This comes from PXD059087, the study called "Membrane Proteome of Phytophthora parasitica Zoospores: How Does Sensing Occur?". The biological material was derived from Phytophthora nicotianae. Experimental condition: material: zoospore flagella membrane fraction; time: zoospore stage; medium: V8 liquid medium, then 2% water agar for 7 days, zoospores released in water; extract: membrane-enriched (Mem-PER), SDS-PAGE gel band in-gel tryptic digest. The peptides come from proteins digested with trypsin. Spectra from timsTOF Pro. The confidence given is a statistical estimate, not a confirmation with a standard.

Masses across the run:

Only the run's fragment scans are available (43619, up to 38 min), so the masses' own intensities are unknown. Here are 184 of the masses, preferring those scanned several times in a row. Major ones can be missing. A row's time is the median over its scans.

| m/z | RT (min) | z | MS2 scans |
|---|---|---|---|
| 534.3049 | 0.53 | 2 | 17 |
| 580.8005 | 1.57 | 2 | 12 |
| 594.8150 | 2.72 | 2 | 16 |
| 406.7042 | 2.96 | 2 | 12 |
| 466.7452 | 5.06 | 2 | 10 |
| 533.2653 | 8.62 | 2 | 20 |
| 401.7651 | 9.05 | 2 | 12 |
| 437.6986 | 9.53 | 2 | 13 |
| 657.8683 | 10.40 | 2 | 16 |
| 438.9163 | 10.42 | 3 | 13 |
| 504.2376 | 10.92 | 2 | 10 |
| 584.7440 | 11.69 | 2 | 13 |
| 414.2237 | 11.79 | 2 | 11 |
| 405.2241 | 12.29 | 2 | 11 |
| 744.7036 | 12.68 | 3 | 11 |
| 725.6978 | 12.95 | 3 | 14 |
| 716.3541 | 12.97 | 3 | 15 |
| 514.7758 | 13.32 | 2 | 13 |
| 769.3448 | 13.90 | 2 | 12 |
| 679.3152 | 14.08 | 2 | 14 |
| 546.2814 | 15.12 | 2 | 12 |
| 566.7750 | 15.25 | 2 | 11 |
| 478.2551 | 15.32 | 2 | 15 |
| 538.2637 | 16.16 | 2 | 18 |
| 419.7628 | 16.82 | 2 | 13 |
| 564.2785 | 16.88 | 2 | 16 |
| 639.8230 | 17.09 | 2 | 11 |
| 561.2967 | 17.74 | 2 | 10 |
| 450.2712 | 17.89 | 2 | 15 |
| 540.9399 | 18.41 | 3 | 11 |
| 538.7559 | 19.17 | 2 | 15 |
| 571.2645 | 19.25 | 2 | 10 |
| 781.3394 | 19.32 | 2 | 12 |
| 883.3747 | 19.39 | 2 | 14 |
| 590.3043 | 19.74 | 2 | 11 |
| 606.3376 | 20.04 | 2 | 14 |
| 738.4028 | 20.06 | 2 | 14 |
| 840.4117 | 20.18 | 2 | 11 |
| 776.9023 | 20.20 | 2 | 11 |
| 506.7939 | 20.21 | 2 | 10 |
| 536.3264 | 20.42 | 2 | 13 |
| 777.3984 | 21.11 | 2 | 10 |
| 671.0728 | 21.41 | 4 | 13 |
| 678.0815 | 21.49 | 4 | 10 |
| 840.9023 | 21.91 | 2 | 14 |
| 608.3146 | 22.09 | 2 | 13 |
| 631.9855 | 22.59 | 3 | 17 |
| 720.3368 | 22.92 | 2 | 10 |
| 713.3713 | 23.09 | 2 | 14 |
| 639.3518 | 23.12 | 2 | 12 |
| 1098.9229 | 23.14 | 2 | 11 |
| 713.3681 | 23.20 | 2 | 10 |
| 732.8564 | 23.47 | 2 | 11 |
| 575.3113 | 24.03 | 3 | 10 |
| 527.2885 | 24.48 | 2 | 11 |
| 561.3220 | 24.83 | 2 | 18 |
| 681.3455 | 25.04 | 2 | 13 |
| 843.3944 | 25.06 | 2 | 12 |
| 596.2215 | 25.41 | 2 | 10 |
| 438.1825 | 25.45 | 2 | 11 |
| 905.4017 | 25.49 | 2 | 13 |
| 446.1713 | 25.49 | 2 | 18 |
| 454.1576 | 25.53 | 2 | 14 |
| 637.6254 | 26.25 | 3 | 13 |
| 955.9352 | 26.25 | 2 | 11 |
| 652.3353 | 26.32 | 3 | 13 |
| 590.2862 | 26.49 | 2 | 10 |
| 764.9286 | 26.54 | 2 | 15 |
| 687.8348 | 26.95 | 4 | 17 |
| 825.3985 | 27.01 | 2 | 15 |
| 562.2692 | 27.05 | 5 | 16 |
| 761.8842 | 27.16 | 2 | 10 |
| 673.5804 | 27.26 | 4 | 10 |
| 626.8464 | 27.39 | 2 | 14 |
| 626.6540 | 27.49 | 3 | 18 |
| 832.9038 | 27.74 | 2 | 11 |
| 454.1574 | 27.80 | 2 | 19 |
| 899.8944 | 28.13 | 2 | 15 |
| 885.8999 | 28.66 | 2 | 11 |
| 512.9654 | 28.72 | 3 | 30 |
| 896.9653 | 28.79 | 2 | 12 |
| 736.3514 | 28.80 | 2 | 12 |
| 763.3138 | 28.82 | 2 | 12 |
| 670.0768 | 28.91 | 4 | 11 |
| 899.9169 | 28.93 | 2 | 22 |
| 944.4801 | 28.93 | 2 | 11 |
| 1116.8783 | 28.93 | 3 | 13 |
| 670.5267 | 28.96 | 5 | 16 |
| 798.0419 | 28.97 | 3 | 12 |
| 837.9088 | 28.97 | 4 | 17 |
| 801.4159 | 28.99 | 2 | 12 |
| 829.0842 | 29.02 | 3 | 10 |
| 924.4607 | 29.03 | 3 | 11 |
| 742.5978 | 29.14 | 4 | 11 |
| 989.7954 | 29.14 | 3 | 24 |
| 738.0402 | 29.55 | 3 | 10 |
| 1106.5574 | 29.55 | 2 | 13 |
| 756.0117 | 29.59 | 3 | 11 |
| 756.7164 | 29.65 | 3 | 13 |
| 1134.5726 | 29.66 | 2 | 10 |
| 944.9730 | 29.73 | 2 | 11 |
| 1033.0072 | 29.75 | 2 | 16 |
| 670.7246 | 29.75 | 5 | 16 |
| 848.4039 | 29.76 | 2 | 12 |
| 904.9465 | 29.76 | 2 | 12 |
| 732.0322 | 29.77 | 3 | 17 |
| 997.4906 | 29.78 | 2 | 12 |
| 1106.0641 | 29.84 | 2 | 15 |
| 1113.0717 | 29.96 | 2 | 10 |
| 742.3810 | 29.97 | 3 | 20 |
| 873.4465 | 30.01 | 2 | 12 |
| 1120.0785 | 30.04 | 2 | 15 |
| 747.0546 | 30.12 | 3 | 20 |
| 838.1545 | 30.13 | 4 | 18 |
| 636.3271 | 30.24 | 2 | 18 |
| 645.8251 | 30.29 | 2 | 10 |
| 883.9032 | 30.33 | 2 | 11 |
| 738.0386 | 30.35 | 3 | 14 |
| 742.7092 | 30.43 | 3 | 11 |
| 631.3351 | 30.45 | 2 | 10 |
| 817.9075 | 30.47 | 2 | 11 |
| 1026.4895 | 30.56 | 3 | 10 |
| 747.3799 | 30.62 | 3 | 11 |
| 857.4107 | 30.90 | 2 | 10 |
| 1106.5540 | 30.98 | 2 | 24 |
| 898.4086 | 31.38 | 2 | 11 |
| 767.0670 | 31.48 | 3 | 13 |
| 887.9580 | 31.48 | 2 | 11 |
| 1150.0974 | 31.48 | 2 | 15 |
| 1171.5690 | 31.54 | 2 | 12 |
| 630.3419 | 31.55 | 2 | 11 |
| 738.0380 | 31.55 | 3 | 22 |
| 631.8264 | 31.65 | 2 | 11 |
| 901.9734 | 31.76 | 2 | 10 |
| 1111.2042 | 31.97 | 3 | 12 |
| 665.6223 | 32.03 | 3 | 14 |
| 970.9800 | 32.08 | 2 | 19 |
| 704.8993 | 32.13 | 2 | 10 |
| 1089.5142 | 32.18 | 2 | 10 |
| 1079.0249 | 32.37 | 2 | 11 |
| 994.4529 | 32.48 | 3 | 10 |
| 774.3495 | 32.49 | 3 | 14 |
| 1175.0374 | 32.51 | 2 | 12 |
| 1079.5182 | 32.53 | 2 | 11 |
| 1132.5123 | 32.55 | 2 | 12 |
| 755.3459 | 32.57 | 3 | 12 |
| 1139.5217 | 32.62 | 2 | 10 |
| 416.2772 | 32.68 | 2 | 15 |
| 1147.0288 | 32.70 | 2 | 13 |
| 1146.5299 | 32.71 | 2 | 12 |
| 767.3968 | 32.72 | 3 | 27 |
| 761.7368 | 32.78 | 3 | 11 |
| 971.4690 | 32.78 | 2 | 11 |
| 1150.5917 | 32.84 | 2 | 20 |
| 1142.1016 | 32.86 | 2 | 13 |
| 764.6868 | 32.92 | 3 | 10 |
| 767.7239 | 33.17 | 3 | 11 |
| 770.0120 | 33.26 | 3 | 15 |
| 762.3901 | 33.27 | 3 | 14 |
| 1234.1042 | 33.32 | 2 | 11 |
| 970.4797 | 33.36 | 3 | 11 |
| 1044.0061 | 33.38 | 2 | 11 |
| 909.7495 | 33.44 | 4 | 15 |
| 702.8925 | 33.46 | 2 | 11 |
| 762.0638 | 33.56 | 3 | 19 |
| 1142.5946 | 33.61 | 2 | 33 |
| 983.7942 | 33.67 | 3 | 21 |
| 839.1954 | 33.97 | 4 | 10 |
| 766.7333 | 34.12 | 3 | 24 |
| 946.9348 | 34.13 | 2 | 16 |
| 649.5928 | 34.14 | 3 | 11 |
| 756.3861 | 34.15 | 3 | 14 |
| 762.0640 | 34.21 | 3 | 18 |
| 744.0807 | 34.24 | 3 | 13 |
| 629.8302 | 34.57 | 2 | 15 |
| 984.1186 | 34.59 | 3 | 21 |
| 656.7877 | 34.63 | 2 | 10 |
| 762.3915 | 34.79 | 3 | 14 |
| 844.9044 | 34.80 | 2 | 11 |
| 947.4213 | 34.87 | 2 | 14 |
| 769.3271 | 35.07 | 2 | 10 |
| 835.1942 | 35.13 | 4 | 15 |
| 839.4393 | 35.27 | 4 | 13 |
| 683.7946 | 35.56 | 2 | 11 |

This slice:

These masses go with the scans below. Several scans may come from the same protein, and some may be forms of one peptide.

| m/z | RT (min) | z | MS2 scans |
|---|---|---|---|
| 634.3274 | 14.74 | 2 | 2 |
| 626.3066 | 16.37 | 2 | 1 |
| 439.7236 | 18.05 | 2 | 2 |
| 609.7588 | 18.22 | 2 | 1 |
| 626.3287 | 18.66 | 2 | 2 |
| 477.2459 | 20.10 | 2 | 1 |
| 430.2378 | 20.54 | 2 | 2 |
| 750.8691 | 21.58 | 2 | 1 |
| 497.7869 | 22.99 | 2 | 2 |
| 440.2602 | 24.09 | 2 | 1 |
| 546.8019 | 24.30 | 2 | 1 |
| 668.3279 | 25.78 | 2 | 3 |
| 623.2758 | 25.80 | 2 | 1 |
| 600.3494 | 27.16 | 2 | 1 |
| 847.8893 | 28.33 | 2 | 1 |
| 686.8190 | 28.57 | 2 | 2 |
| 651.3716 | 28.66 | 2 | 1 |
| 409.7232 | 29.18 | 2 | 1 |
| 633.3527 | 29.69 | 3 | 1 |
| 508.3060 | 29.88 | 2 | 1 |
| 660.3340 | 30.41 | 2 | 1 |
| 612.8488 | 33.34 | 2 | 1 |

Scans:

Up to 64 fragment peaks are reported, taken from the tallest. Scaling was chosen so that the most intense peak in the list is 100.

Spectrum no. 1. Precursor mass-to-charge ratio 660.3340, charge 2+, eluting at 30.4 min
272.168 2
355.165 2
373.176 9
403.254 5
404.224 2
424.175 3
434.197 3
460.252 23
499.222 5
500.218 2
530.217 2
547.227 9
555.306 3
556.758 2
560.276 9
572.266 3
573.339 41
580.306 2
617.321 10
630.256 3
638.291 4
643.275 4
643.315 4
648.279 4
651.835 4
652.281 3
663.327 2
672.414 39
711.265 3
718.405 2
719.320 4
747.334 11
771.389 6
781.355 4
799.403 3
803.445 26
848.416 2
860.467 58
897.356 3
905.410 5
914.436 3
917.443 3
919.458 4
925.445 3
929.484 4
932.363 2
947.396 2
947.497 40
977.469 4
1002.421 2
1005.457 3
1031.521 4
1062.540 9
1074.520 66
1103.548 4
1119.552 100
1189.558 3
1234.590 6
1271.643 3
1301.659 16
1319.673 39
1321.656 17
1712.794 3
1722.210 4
Putative IDs:
#1 SLGDSGMVLGLDR, probability 0.99
From: Anaphase-promoting complex subunit 4 WD40 domain-containing protein (L914_10843, W2N5J4)
What each peak is: 355.17 [b4-H2O], 373.18 [b4], 460.25 [y4], 499.22 [b6-H2O], 560.28 [y11 2+], 573.34 [y5], 630.26 [b7-H2O], 672.41 [y6], 747.33 [b8], 803.45 [y7], 860.47 [y8], 917.44 [b10], 929.48 [y9-H2O], 947.50 [y9], 1062.54 [y10], 1119.55 [y11], 1319.67 [p]

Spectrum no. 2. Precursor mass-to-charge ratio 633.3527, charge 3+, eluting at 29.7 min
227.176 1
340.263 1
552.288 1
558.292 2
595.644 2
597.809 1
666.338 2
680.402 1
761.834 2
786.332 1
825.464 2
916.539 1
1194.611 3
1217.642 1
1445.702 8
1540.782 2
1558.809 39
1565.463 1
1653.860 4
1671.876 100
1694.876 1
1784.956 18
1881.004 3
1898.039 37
Putative IDs:
#1 LLILNHPDTGGSTFLATK, probability 0.90
From: J domain-containing protein (L914_01744, W2LW59)
What each peak is: 227.18 [b2], 340.26 [b3], 597.81 [y12 2+], 666.34 [y13 2+], 680.40 [y6], 916.54 [b8], 1194.61 [y12], 1445.70 [y14], 1540.78 [y15-H2O], 1558.81 [y15], 1653.86 [y16-H2O], 1671.88 [y16], 1784.96 [y17]

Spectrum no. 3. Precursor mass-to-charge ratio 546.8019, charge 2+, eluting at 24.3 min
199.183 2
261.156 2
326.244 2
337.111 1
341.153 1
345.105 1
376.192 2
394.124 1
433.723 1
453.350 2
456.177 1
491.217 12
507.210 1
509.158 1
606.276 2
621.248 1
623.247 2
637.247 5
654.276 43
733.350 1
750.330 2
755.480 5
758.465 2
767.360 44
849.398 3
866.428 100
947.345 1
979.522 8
Putative IDs:
#1 LIVLYDDNK, probability 0.99
From: Transketolase (L916_00996, W2JT15)
What each peak is: 199.18 [a2], 261.16 [y2], 326.24 [b3], 345.11 [internal DDN], 394.12 [internal YDD], 433.72 [y7 2+], 491.22 [y4], 507.21 [internal LYDD], 637.25 [y5-NH3], 654.28 [y5], 750.33 [y6-NH3], 767.36 [y6], 849.40 [y7-NH3], 866.43 [y7], 979.52 [y8]

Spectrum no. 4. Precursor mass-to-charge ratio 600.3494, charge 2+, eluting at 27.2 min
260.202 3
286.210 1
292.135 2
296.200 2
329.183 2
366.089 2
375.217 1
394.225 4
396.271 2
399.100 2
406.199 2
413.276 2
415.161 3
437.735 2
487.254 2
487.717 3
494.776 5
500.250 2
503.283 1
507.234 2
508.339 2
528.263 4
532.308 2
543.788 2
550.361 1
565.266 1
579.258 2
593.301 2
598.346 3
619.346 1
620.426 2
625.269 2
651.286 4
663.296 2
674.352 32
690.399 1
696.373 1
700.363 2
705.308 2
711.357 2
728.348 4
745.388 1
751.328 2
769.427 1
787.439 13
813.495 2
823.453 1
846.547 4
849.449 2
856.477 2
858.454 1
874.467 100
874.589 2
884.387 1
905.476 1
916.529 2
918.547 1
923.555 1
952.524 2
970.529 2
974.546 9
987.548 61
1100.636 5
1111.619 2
Putative IDs:
#1 VLISIGNQDIK, probability 0.90
From: Uncharacterized protein (AM588_10006240, A0A0W8DI62)
What each peak is: 260.20 [y2], 375.22 [y3], 394.23 [y7 2+], 413.28 [b4], 415.16 [internal GNQD], 437.74 [y8 2+], 503.28 [y4], 674.35 [y6], 769.43 [y7-H2O], 787.44 [y7], 874.47 [y8], 970.53 [y9-NH3], 987.55 [y9], 1100.64 [y10]

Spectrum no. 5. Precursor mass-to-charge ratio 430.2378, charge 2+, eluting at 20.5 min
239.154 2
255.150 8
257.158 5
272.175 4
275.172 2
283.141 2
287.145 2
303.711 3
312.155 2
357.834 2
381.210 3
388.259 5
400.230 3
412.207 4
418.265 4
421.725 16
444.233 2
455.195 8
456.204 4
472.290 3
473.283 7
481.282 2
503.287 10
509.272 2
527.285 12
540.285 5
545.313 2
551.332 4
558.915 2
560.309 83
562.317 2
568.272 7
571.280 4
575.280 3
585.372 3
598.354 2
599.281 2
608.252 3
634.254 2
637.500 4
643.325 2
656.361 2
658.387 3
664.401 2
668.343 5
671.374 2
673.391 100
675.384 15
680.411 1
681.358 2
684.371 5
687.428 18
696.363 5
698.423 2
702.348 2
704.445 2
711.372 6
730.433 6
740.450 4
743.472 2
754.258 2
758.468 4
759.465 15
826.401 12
Putative IDs:
#1 WLGDLQK, probability 0.98
From: Uncharacterized protein (L914_20685, W2M8D7)
What each peak is: 272.18 [a2], 275.17 [y2], 388.26 [y3], 421.73 [p-NH3 2+], 503.29 [y4], 560.31 [y5], 656.36 [y6-NH3], 673.39 [y6]

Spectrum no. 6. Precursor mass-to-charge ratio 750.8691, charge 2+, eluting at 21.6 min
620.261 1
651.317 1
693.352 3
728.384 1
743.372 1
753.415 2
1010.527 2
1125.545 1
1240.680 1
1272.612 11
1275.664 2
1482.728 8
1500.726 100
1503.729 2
Putative IDs:
#1 DLFDEQSVEYKK, probability 0.90
From: Transketolase (L916_00996, W2JT15)
What each peak is: 620.26 [b5], 693.35 [y11 2+], 753.42 [y6], 1125.55 [y9], 1272.61 [y10], 1500.73 [p]

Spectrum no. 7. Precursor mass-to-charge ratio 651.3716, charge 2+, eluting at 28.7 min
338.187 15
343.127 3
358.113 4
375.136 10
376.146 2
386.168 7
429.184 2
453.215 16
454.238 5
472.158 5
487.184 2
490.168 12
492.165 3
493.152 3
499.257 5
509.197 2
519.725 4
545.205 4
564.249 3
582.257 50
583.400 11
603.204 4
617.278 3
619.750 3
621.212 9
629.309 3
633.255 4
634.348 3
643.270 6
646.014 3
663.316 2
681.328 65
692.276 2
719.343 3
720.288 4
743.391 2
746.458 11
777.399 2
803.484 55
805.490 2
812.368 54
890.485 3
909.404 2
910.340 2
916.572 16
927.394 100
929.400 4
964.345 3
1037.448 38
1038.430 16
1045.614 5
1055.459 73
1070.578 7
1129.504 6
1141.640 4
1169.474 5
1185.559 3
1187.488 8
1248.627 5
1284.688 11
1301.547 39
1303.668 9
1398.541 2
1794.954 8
Putative IDs:
#1 AANEIGYPVLVR, probability 0.90
From: Uncharacterized protein (AM588_10006240, A0A0W8DI62)
What each peak is: 386.17 [b4], 499.26 [b5], 583.40 [y5], 719.34 [b7], 746.46 [y6], 803.48 [y7], 916.57 [y8], 1045.61 [y9], 1141.64 [y10-H2O]

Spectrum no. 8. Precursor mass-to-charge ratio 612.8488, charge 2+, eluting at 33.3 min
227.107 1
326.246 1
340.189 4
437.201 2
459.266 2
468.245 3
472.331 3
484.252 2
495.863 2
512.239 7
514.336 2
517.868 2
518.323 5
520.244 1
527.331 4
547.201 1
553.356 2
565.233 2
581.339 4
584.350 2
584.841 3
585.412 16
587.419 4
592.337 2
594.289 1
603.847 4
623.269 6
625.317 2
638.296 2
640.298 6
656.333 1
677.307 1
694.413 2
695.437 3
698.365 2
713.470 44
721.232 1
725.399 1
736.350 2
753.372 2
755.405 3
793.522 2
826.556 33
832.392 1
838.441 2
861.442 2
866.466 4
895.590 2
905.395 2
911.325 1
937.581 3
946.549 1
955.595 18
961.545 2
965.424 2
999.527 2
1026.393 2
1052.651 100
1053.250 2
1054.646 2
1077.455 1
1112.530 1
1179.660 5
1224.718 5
Putative IDs:
#1 GDPELQLLLAR, probability 0.99
From: Golgi to ER traffic protein 4 (L917_15364, W2KIH2)
What each peak is: 340.19 [internal PEL], 468.25 [internal PELQ], 472.33 [y4], 512.24 [b5], 518.32 [y9-NH3 2+], 584.35 [y10 2+], 585.41 [y5], 603.85 [p-H2O 2+], 623.27 [b6-NH3], 640.30 [b6], 694.41 [internal PELQLL], 713.47 [y6], 736.35 [b7-NH3], 826.56 [y7], 866.47 [b8], 937.58 [y8-H2O], 955.60 [y8], 961.55 [b9-H2O], 1052.65 [y9]

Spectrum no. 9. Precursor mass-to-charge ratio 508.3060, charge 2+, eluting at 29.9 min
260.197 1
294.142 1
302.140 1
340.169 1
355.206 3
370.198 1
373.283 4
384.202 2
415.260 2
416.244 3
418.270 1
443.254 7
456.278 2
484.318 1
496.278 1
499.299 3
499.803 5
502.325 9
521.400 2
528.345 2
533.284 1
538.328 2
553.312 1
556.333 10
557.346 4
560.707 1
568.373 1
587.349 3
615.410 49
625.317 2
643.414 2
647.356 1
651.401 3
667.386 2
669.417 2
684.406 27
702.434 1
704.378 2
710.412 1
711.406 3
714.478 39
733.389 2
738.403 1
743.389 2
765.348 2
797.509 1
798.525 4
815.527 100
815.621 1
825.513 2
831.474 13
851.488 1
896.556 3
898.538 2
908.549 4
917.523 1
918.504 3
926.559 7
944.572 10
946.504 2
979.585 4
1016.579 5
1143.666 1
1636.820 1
Putative IDs:
#1 AETVLEIIK, probability 0.99
From: Uncharacterized protein (AM588_10006240, A0A0W8DI62)
What each peak is: 260.20 [y2], 373.28 [y3], 443.25 [internal ETVL], 484.32 [y4-H2O], 496.28 [b5-H2O], 499.30 [p-H2O 2+], 502.33 [y4], 615.41 [y5], 625.32 [b6-H2O], 714.48 [y6], 738.40 [b7-H2O], 797.51 [y7-H2O], 815.53 [y7], 851.49 [b8-H2O], 926.56 [y8-H2O], 944.57 [y8]

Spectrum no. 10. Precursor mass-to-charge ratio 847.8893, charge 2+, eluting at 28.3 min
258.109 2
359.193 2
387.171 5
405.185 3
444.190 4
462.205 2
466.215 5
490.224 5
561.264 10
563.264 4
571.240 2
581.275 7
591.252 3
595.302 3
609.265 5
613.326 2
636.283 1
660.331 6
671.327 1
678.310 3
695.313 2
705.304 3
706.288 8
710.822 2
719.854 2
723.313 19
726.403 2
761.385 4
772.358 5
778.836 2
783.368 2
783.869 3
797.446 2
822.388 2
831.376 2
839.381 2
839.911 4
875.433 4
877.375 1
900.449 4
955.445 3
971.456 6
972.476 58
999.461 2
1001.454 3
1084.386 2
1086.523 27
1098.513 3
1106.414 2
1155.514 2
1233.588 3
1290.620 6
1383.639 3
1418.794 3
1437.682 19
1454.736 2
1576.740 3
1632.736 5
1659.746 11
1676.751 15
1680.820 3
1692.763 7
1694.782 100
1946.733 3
Putative IDs:
#1 EQFGFNPNTVADEAR, probability 0.99
From: Transketolase (L916_00996, W2JT15)
What each peak is: 258.11 [b2], 387.17 [b3-H2O], 444.19 [b4-H2O], 462.21 [b4], 490.22 [y4], 561.26 [y5], 581.28 [a5], 591.25 [b5-H2O], 609.27 [b5], 660.33 [y6], 695.31 [a6], 705.30 [b6-H2O], 706.29 [b6-NH3], 710.82 [y13-NH3 2+], 723.31 [b6], 761.39 [y7], 783.37 [y14 2+], 839.38 [p-NH3 2+], 875.43 [y8], 955.45 [y9-NH3], 972.48 [y9], 1086.52 [y10], 1233.59 [y11], 1290.62 [y12], 1437.68 [y13], 1694.78 [p]

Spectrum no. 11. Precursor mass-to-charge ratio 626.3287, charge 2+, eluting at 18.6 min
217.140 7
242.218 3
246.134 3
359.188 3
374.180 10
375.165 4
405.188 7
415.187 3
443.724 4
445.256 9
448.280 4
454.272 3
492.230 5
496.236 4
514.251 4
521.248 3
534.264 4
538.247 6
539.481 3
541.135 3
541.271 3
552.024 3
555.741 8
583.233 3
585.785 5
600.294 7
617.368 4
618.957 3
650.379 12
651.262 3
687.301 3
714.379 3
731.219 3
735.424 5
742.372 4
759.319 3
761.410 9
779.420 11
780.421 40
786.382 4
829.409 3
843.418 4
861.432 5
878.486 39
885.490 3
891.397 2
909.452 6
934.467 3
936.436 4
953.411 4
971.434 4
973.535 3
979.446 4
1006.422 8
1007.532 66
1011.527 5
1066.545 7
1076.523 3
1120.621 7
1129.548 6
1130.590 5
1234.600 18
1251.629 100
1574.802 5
Putative IDs:
#1 MIEVETTTVTK, probability 0.99
From: ABC transporter family G domain-containing protein (L914_02522, W2NZT2)
What each peak is: 217.14 [a2], 374.18 [b3], 448.28 [y4], 650.38 [y6], 761.41 [y7-H2O], 779.42 [y7], 786.38 [b7-H2O], 878.49 [y8], 1007.53 [y9], 1120.62 [y10]

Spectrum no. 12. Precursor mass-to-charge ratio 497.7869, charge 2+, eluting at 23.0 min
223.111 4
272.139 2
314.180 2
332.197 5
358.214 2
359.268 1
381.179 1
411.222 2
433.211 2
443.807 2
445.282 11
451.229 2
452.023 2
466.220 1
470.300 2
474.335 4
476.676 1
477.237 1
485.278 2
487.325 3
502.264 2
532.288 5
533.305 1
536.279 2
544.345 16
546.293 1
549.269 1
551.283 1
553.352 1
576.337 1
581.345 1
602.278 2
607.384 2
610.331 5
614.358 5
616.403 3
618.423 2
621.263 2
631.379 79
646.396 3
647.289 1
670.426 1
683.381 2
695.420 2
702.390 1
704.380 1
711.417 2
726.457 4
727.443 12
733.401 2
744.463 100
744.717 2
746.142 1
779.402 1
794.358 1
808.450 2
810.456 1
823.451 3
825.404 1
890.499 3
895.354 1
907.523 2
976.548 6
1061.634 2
Putative IDs:
#1 SYLSVIGQK, probability 0.99
From: Golgi to ER traffic protein 4 (L917_15364, W2KIH2)
What each peak is: 223.11 [a2], 332.20 [y3], 433.21 [b4-H2O], 445.28 [y4], 544.35 [y5], 614.36 [y6-NH3], 631.38 [y6], 702.39 [b7-H2O], 726.46 [y7-H2O], 727.44 [y7-NH3], 744.46 [y7], 890.50 [y8-NH3], 907.52 [y8]

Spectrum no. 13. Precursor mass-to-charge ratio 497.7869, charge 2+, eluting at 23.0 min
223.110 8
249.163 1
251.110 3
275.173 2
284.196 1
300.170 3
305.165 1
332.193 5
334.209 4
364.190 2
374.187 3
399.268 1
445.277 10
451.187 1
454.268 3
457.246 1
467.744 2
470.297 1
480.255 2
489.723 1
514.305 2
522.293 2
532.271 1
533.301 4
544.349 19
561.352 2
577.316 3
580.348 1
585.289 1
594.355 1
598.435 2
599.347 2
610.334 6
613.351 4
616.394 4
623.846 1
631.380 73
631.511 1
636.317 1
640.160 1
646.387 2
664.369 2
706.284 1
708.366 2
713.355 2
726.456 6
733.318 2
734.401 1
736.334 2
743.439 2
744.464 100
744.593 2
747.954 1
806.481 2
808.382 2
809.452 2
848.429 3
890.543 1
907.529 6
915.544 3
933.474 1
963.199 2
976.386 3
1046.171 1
Same precursor as scan 12 and at about the same time. The peaks in common include that scan's y3, y4, y5, y6, y7 and y8.
Putative IDs:
#1 SYLSVIGQK, probability 0.99
From: Golgi to ER traffic protein 4 (L917_15364, W2KIH2)
What each peak is: 223.11 [a2], 275.17 [y2], 332.19 [y3], 364.19 [b3], 445.28 [y4], 454.27 [y8 2+], 544.35 [y5], 631.38 [y6], 726.46 [y7-H2O], 744.46 [y7], 907.53 [y8]

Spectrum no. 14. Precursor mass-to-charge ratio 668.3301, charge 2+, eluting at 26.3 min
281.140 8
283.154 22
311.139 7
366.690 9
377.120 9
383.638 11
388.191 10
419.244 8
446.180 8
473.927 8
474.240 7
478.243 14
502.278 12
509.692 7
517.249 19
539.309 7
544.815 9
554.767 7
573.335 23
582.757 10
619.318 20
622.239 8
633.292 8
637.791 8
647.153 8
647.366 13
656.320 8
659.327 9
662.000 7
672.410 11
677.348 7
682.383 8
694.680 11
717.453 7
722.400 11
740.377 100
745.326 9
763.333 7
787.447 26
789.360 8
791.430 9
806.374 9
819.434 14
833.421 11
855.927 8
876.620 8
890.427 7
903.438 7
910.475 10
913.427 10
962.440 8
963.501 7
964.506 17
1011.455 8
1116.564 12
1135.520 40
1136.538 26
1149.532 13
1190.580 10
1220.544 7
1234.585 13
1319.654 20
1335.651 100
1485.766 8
Against scan 1, the neutral mass is about 15.99 Da heavier. Recurring here: scan 1's y5 and y6. Moved by the same mass: scan 1's b8 to 763.33, y7 to 819.43, y9 to 963.50, y11 to 1135.52.
Putative IDs:
#1 SLGDSGM[Oxidation]VLGLDR, probability 0.90
From: Anaphase-promoting complex subunit 4 WD40 domain-containing protein (L914_10843, W2N5J4)
What each peak is: 573.34 [y5], 659.33 [p-H2O 2+], 672.41 [y6], 745.33 [b8-H2O], 763.33 [b8], 819.43 [y7], 963.50 [y9], 1135.52 [y11]

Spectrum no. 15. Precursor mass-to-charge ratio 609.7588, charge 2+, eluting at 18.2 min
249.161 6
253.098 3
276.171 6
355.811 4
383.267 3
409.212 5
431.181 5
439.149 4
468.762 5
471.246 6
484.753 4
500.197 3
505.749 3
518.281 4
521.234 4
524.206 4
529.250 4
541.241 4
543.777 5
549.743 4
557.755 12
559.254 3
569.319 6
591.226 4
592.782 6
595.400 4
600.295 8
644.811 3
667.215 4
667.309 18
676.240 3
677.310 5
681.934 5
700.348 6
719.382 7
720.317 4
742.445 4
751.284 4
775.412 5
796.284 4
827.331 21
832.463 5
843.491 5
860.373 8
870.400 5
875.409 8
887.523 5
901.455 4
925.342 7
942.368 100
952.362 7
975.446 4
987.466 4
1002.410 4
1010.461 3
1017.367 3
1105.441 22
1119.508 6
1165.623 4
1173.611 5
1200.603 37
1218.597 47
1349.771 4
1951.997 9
Putative IDs:
#1 LYDC[Carbamidomethyl]DEFTR, probability 0.99
From: EF-hand domain-containing family member C2 (AM587_10011402, W2JPJ7)
What each peak is: 249.16 [a2], 276.17 [y2], 667.31 [y5], 796.28 [b6], 827.33 [y6], 925.34 [b7-H2O], 942.37 [y7], 1105.44 [y8]

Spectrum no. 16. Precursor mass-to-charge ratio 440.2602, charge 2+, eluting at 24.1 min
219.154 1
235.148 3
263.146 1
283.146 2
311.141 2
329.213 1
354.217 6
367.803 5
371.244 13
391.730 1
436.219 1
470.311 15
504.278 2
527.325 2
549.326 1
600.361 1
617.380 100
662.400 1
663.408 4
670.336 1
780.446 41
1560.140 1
Putative IDs:
#1 VYFVPVR, probability 0.99
From: Uncharacterized protein (AM588_10006240, A0A0W8DI62)
What each peak is: 235.15 [a2], 283.15 [internal YF-CO], 311.14 [internal YF], 354.22 [y3-NH3], 371.24 [y3], 470.31 [y4], 600.36 [y5-NH3], 617.38 [y5], 780.45 [y6]

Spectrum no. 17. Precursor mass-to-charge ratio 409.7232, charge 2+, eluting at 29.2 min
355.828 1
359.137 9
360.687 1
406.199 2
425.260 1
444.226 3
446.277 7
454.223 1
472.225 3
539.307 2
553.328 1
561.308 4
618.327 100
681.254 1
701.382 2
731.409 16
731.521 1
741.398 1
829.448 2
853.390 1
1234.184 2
Putative IDs:
#1 SLGDWLK, probability 0.99
From: Uncharacterized protein (AM588_10006240, A0A0W8DI62)
What each peak is: 359.14 [internal GDW], 446.28 [y3], 561.31 [y4], 618.33 [y5], 731.41 [y6]

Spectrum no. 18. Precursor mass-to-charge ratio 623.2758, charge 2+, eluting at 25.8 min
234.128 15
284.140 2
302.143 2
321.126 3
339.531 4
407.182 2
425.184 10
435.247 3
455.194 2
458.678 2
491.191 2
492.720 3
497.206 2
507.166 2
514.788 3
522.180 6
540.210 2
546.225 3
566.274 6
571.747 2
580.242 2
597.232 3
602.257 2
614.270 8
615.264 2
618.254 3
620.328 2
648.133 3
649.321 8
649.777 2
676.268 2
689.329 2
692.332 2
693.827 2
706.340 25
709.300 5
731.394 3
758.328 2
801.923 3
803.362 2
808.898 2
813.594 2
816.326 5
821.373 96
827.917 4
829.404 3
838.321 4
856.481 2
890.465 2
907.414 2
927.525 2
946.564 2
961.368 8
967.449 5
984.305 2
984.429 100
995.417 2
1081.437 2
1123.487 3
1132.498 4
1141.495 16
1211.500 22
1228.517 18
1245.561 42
Putative IDs:
#1 NFYDGPFEEK, probability 0.90
From: J domain-containing protein (L914_01744, W2LW59)
What each peak is: 425.18 [b3], 492.72 [y8 2+], 540.21 [b4], 597.23 [b5], 614.27 [p-H2O 2+], 649.32 [y5], 676.27 [b6-H2O], 706.34 [y6], 803.36 [y7-H2O], 821.37 [y7], 984.43 [y8], 1081.44 [b9-H2O]

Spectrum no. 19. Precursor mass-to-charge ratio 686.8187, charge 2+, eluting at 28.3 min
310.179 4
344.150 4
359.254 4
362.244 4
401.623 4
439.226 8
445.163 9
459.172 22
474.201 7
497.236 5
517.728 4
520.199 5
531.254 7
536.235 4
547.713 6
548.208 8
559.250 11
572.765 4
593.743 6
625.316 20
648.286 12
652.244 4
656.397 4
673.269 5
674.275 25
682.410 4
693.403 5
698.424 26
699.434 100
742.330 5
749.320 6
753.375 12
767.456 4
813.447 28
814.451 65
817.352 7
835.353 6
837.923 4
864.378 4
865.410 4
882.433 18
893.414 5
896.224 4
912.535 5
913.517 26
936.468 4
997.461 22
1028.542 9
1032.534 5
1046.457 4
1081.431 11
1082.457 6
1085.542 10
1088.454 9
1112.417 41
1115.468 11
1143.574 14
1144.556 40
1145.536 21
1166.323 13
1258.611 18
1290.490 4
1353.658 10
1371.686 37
Putative IDs:
#1 DLFDEQSVEYK, probability 0.90
From: Transketolase (L916_00996, W2JT15)
What each peak is: 310.18 [y2], 439.23 [y3], 572.77 [y9 2+], 625.32 [y5], 753.38 [y6], 817.35 [b7-H2O], 835.35 [b7], 865.41 [y7-NH3], 882.43 [y7], 997.46 [y8], 1046.46 [b9-NH3]

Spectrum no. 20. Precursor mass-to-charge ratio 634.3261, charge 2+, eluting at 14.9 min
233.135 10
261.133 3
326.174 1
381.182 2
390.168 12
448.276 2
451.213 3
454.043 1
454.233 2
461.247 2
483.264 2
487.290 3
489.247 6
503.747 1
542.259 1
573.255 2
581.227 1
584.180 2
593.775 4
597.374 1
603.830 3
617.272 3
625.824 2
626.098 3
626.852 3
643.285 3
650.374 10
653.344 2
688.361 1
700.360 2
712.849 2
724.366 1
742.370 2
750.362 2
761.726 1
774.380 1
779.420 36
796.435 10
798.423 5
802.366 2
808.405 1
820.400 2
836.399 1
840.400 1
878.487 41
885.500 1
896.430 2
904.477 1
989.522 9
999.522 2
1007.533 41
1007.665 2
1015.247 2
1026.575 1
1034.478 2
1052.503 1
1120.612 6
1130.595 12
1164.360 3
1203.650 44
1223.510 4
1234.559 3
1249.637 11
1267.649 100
Relative to scan 11, the neutral mass is about 15.99 Da heavier. Shared peaks include scan 11's y4, y6, y7, y8, y9 and y10. Shifted by that mass: that scan's b3 to 390.17.
Putative IDs:
#1 M[Oxidation]IEVETTTVTK, probability 0.99
From: ABC transporter family G domain-containing protein (L914_02522, W2NZT2)
What each peak is: 233.14 [a2], 326.17 [b3-CH4SO], 390.17 [b3], 448.28 [y4], 461.25 [a4], 489.25 [b4], 625.82 [p-NH3 2+], 650.37 [y6], 779.42 [y7], 802.37 [b7-H2O], 878.49 [y8], 989.52 [y9-H2O], 1007.53 [y9], 1120.61 [y10], 1267.65 [p]

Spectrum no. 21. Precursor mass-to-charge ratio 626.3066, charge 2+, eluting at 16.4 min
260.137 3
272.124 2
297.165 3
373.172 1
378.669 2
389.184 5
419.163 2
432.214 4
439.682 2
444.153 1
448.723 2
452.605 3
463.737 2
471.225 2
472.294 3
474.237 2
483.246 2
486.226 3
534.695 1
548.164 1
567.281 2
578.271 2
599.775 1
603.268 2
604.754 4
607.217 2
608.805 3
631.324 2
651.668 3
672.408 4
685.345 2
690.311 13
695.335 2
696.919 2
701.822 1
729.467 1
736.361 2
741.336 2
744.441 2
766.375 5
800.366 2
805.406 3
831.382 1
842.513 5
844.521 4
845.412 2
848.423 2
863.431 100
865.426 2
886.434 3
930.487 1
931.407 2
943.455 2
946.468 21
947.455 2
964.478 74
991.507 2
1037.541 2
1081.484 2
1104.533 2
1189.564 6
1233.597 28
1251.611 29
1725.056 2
Putative IDs:
#1 TWTPAQYEQK, probability 0.99
From: BolA protein 2 (AM587_10017432, W2HB11)
What each peak is: 260.14 [a2], 389.18 [b3], 432.21 [y7 2+], 567.28 [y4], 695.34 [y5], 766.38 [y6], 831.38 [b7-NH3], 845.41 [y7-H2O], 863.43 [y7], 946.47 [y8-H2O], 947.46 [y8-NH3], 964.48 [y8], 1251.61 [p]

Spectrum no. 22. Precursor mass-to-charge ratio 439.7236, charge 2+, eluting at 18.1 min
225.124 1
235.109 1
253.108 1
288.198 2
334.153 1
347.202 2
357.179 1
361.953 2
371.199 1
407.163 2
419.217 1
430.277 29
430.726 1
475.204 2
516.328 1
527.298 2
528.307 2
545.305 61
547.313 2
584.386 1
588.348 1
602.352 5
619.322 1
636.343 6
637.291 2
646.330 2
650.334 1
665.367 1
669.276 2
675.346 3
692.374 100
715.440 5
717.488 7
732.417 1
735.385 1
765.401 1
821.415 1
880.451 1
Putative IDs:
#1 GEFDAALR, probability 0.99
From: Anaphase-promoting complex subunit 4 WD40 domain-containing protein (L914_10843, W2N5J4)
What each peak is: 430.28 [y4], 527.30 [y5-H2O], 545.31 [y5], 675.35 [y6-NH3], 692.37 [y6], 821.42 [y7]

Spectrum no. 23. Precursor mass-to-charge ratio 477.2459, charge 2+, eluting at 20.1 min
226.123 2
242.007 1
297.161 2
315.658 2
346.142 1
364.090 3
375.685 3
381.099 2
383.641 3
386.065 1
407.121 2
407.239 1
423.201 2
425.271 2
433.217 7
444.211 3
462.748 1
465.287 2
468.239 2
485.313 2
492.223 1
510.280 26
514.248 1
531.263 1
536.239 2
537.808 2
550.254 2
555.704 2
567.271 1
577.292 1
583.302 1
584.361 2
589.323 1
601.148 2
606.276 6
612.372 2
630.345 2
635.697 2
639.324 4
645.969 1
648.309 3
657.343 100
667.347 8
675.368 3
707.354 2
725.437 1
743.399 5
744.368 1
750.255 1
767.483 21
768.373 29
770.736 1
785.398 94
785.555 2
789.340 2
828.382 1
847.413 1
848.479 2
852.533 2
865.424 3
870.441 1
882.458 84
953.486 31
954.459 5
Putative IDs:
#1 APQFSFTR, probability 0.95
From: Uncharacterized protein (AM588_10006240, A0A0W8DI62)
What each peak is: 226.12 [internal PQ], 297.16 [b3], 433.22 [y7-NH3 2+], 531.26 [b5], 657.34 [y5], 768.37 [y6-NH3], 785.40 [y6], 865.42 [y7-NH3], 882.46 [y7]

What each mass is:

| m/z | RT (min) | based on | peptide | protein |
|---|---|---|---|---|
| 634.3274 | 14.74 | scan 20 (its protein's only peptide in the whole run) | M[Oxidation]IEVETTTVTK | ABC transporter family G domain-containing protein (W2NZT2) (rests on one peptide) |
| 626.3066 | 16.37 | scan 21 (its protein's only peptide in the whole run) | TWTPAQYEQK | BolA protein 2 (W2HB11) (rests on one peptide) |
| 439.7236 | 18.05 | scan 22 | GEFDAALR | Anaphase-promoting complex subunit 4 WD40 domain-containing protein (W2N5J4) |
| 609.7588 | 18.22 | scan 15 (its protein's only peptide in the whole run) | LYDC[Carbamidomethyl]DEFTR | EF-hand domain-containing family member C2 (W2JPJ7) (rests on one peptide) |
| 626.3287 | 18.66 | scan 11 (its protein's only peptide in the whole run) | MIEVETTTVTK | ABC transporter family G domain-containing protein (W2NZT2) (rests on one peptide) |
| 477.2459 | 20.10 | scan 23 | APQFSFTR | Uncharacterized protein (A0A0W8DI62) |
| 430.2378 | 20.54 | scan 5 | WLGDLQK | Uncharacterized protein (W2M8D7) |
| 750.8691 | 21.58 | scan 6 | DLFDEQSVEYKK | Transketolase (W2JT15) |
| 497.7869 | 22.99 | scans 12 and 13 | SYLSVIGQK | Golgi to ER traffic protein 4 (W2KIH2) |
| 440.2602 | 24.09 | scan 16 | VYFVPVR | Uncharacterized protein (A0A0W8DI62) |
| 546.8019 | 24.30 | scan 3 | LIVLYDDNK | Transketolase (W2JT15) |
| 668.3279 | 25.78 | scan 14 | SLGDSGM[Oxidation]VLGLDR | Anaphase-promoting complex subunit 4 WD40 domain-containing protein (W2N5J4) |
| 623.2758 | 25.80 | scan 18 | NFYDGPFEEK | J domain-containing protein (W2LW59) |
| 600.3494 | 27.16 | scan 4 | VLISIGNQDIK | Uncharacterized protein (A0A0W8DI62) |
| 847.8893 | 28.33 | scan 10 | EQFGFNPNTVADEAR | Transketolase (W2JT15) |
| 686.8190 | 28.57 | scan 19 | DLFDEQSVEYK | Transketolase (W2JT15) |
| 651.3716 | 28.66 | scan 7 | AANEIGYPVLVR | Uncharacterized protein (A0A0W8DI62) |
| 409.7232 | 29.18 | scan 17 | SLGDWLK | Uncharacterized protein (A0A0W8DI62) |
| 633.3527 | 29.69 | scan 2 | LLILNHPDTGGSTFLATK | J domain-containing protein (W2LW59) |
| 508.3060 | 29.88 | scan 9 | AETVLEIIK | Uncharacterized protein (A0A0W8DI62) |
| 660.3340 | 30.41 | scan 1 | SLGDSGMVLGLDR | Anaphase-promoting complex subunit 4 WD40 domain-containing protein (W2N5J4) |
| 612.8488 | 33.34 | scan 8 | GDPELQLLLAR | Golgi to ER traffic protein 4 (W2KIH2) |

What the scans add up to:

- Scans 1, 14 and 22: 2 peptides of Anaphase-promoting complex subunit 4 WD40 domain-containing protein (L914_10843, W2N5J4). These scans cover residues 745-757 and 834-841 of its 1421 residues.
- Scans 2 and 18: 2 peptides of J domain-containing protein (L914_01744, W2LW59). These scans cover residues 94-103 and 131-148 of its 161 residues.
- Scans 3, 6, 10 and 19: 4 peptides of Transketolase (L916_00996, W2JT15). These scans cover residues 187-195, 599-610 and 654-668 of its 696 residues.
- Scans 4, 7, 9, 16, 17 and 23: 6 peptides of Uncharacterized protein (AM588_10006240, A0A0W8DI62). These scans cover residues 206-212, 536-551, 630-641, 1363-1370 and 1416-1426 of its 1567 residues.
- Scans 8, 12 and 13: 2 peptides of Golgi to ER traffic protein 4 (L917_15364, W2KIH2). These scans cover residues 156-166 and 286-294 of its 316 residues.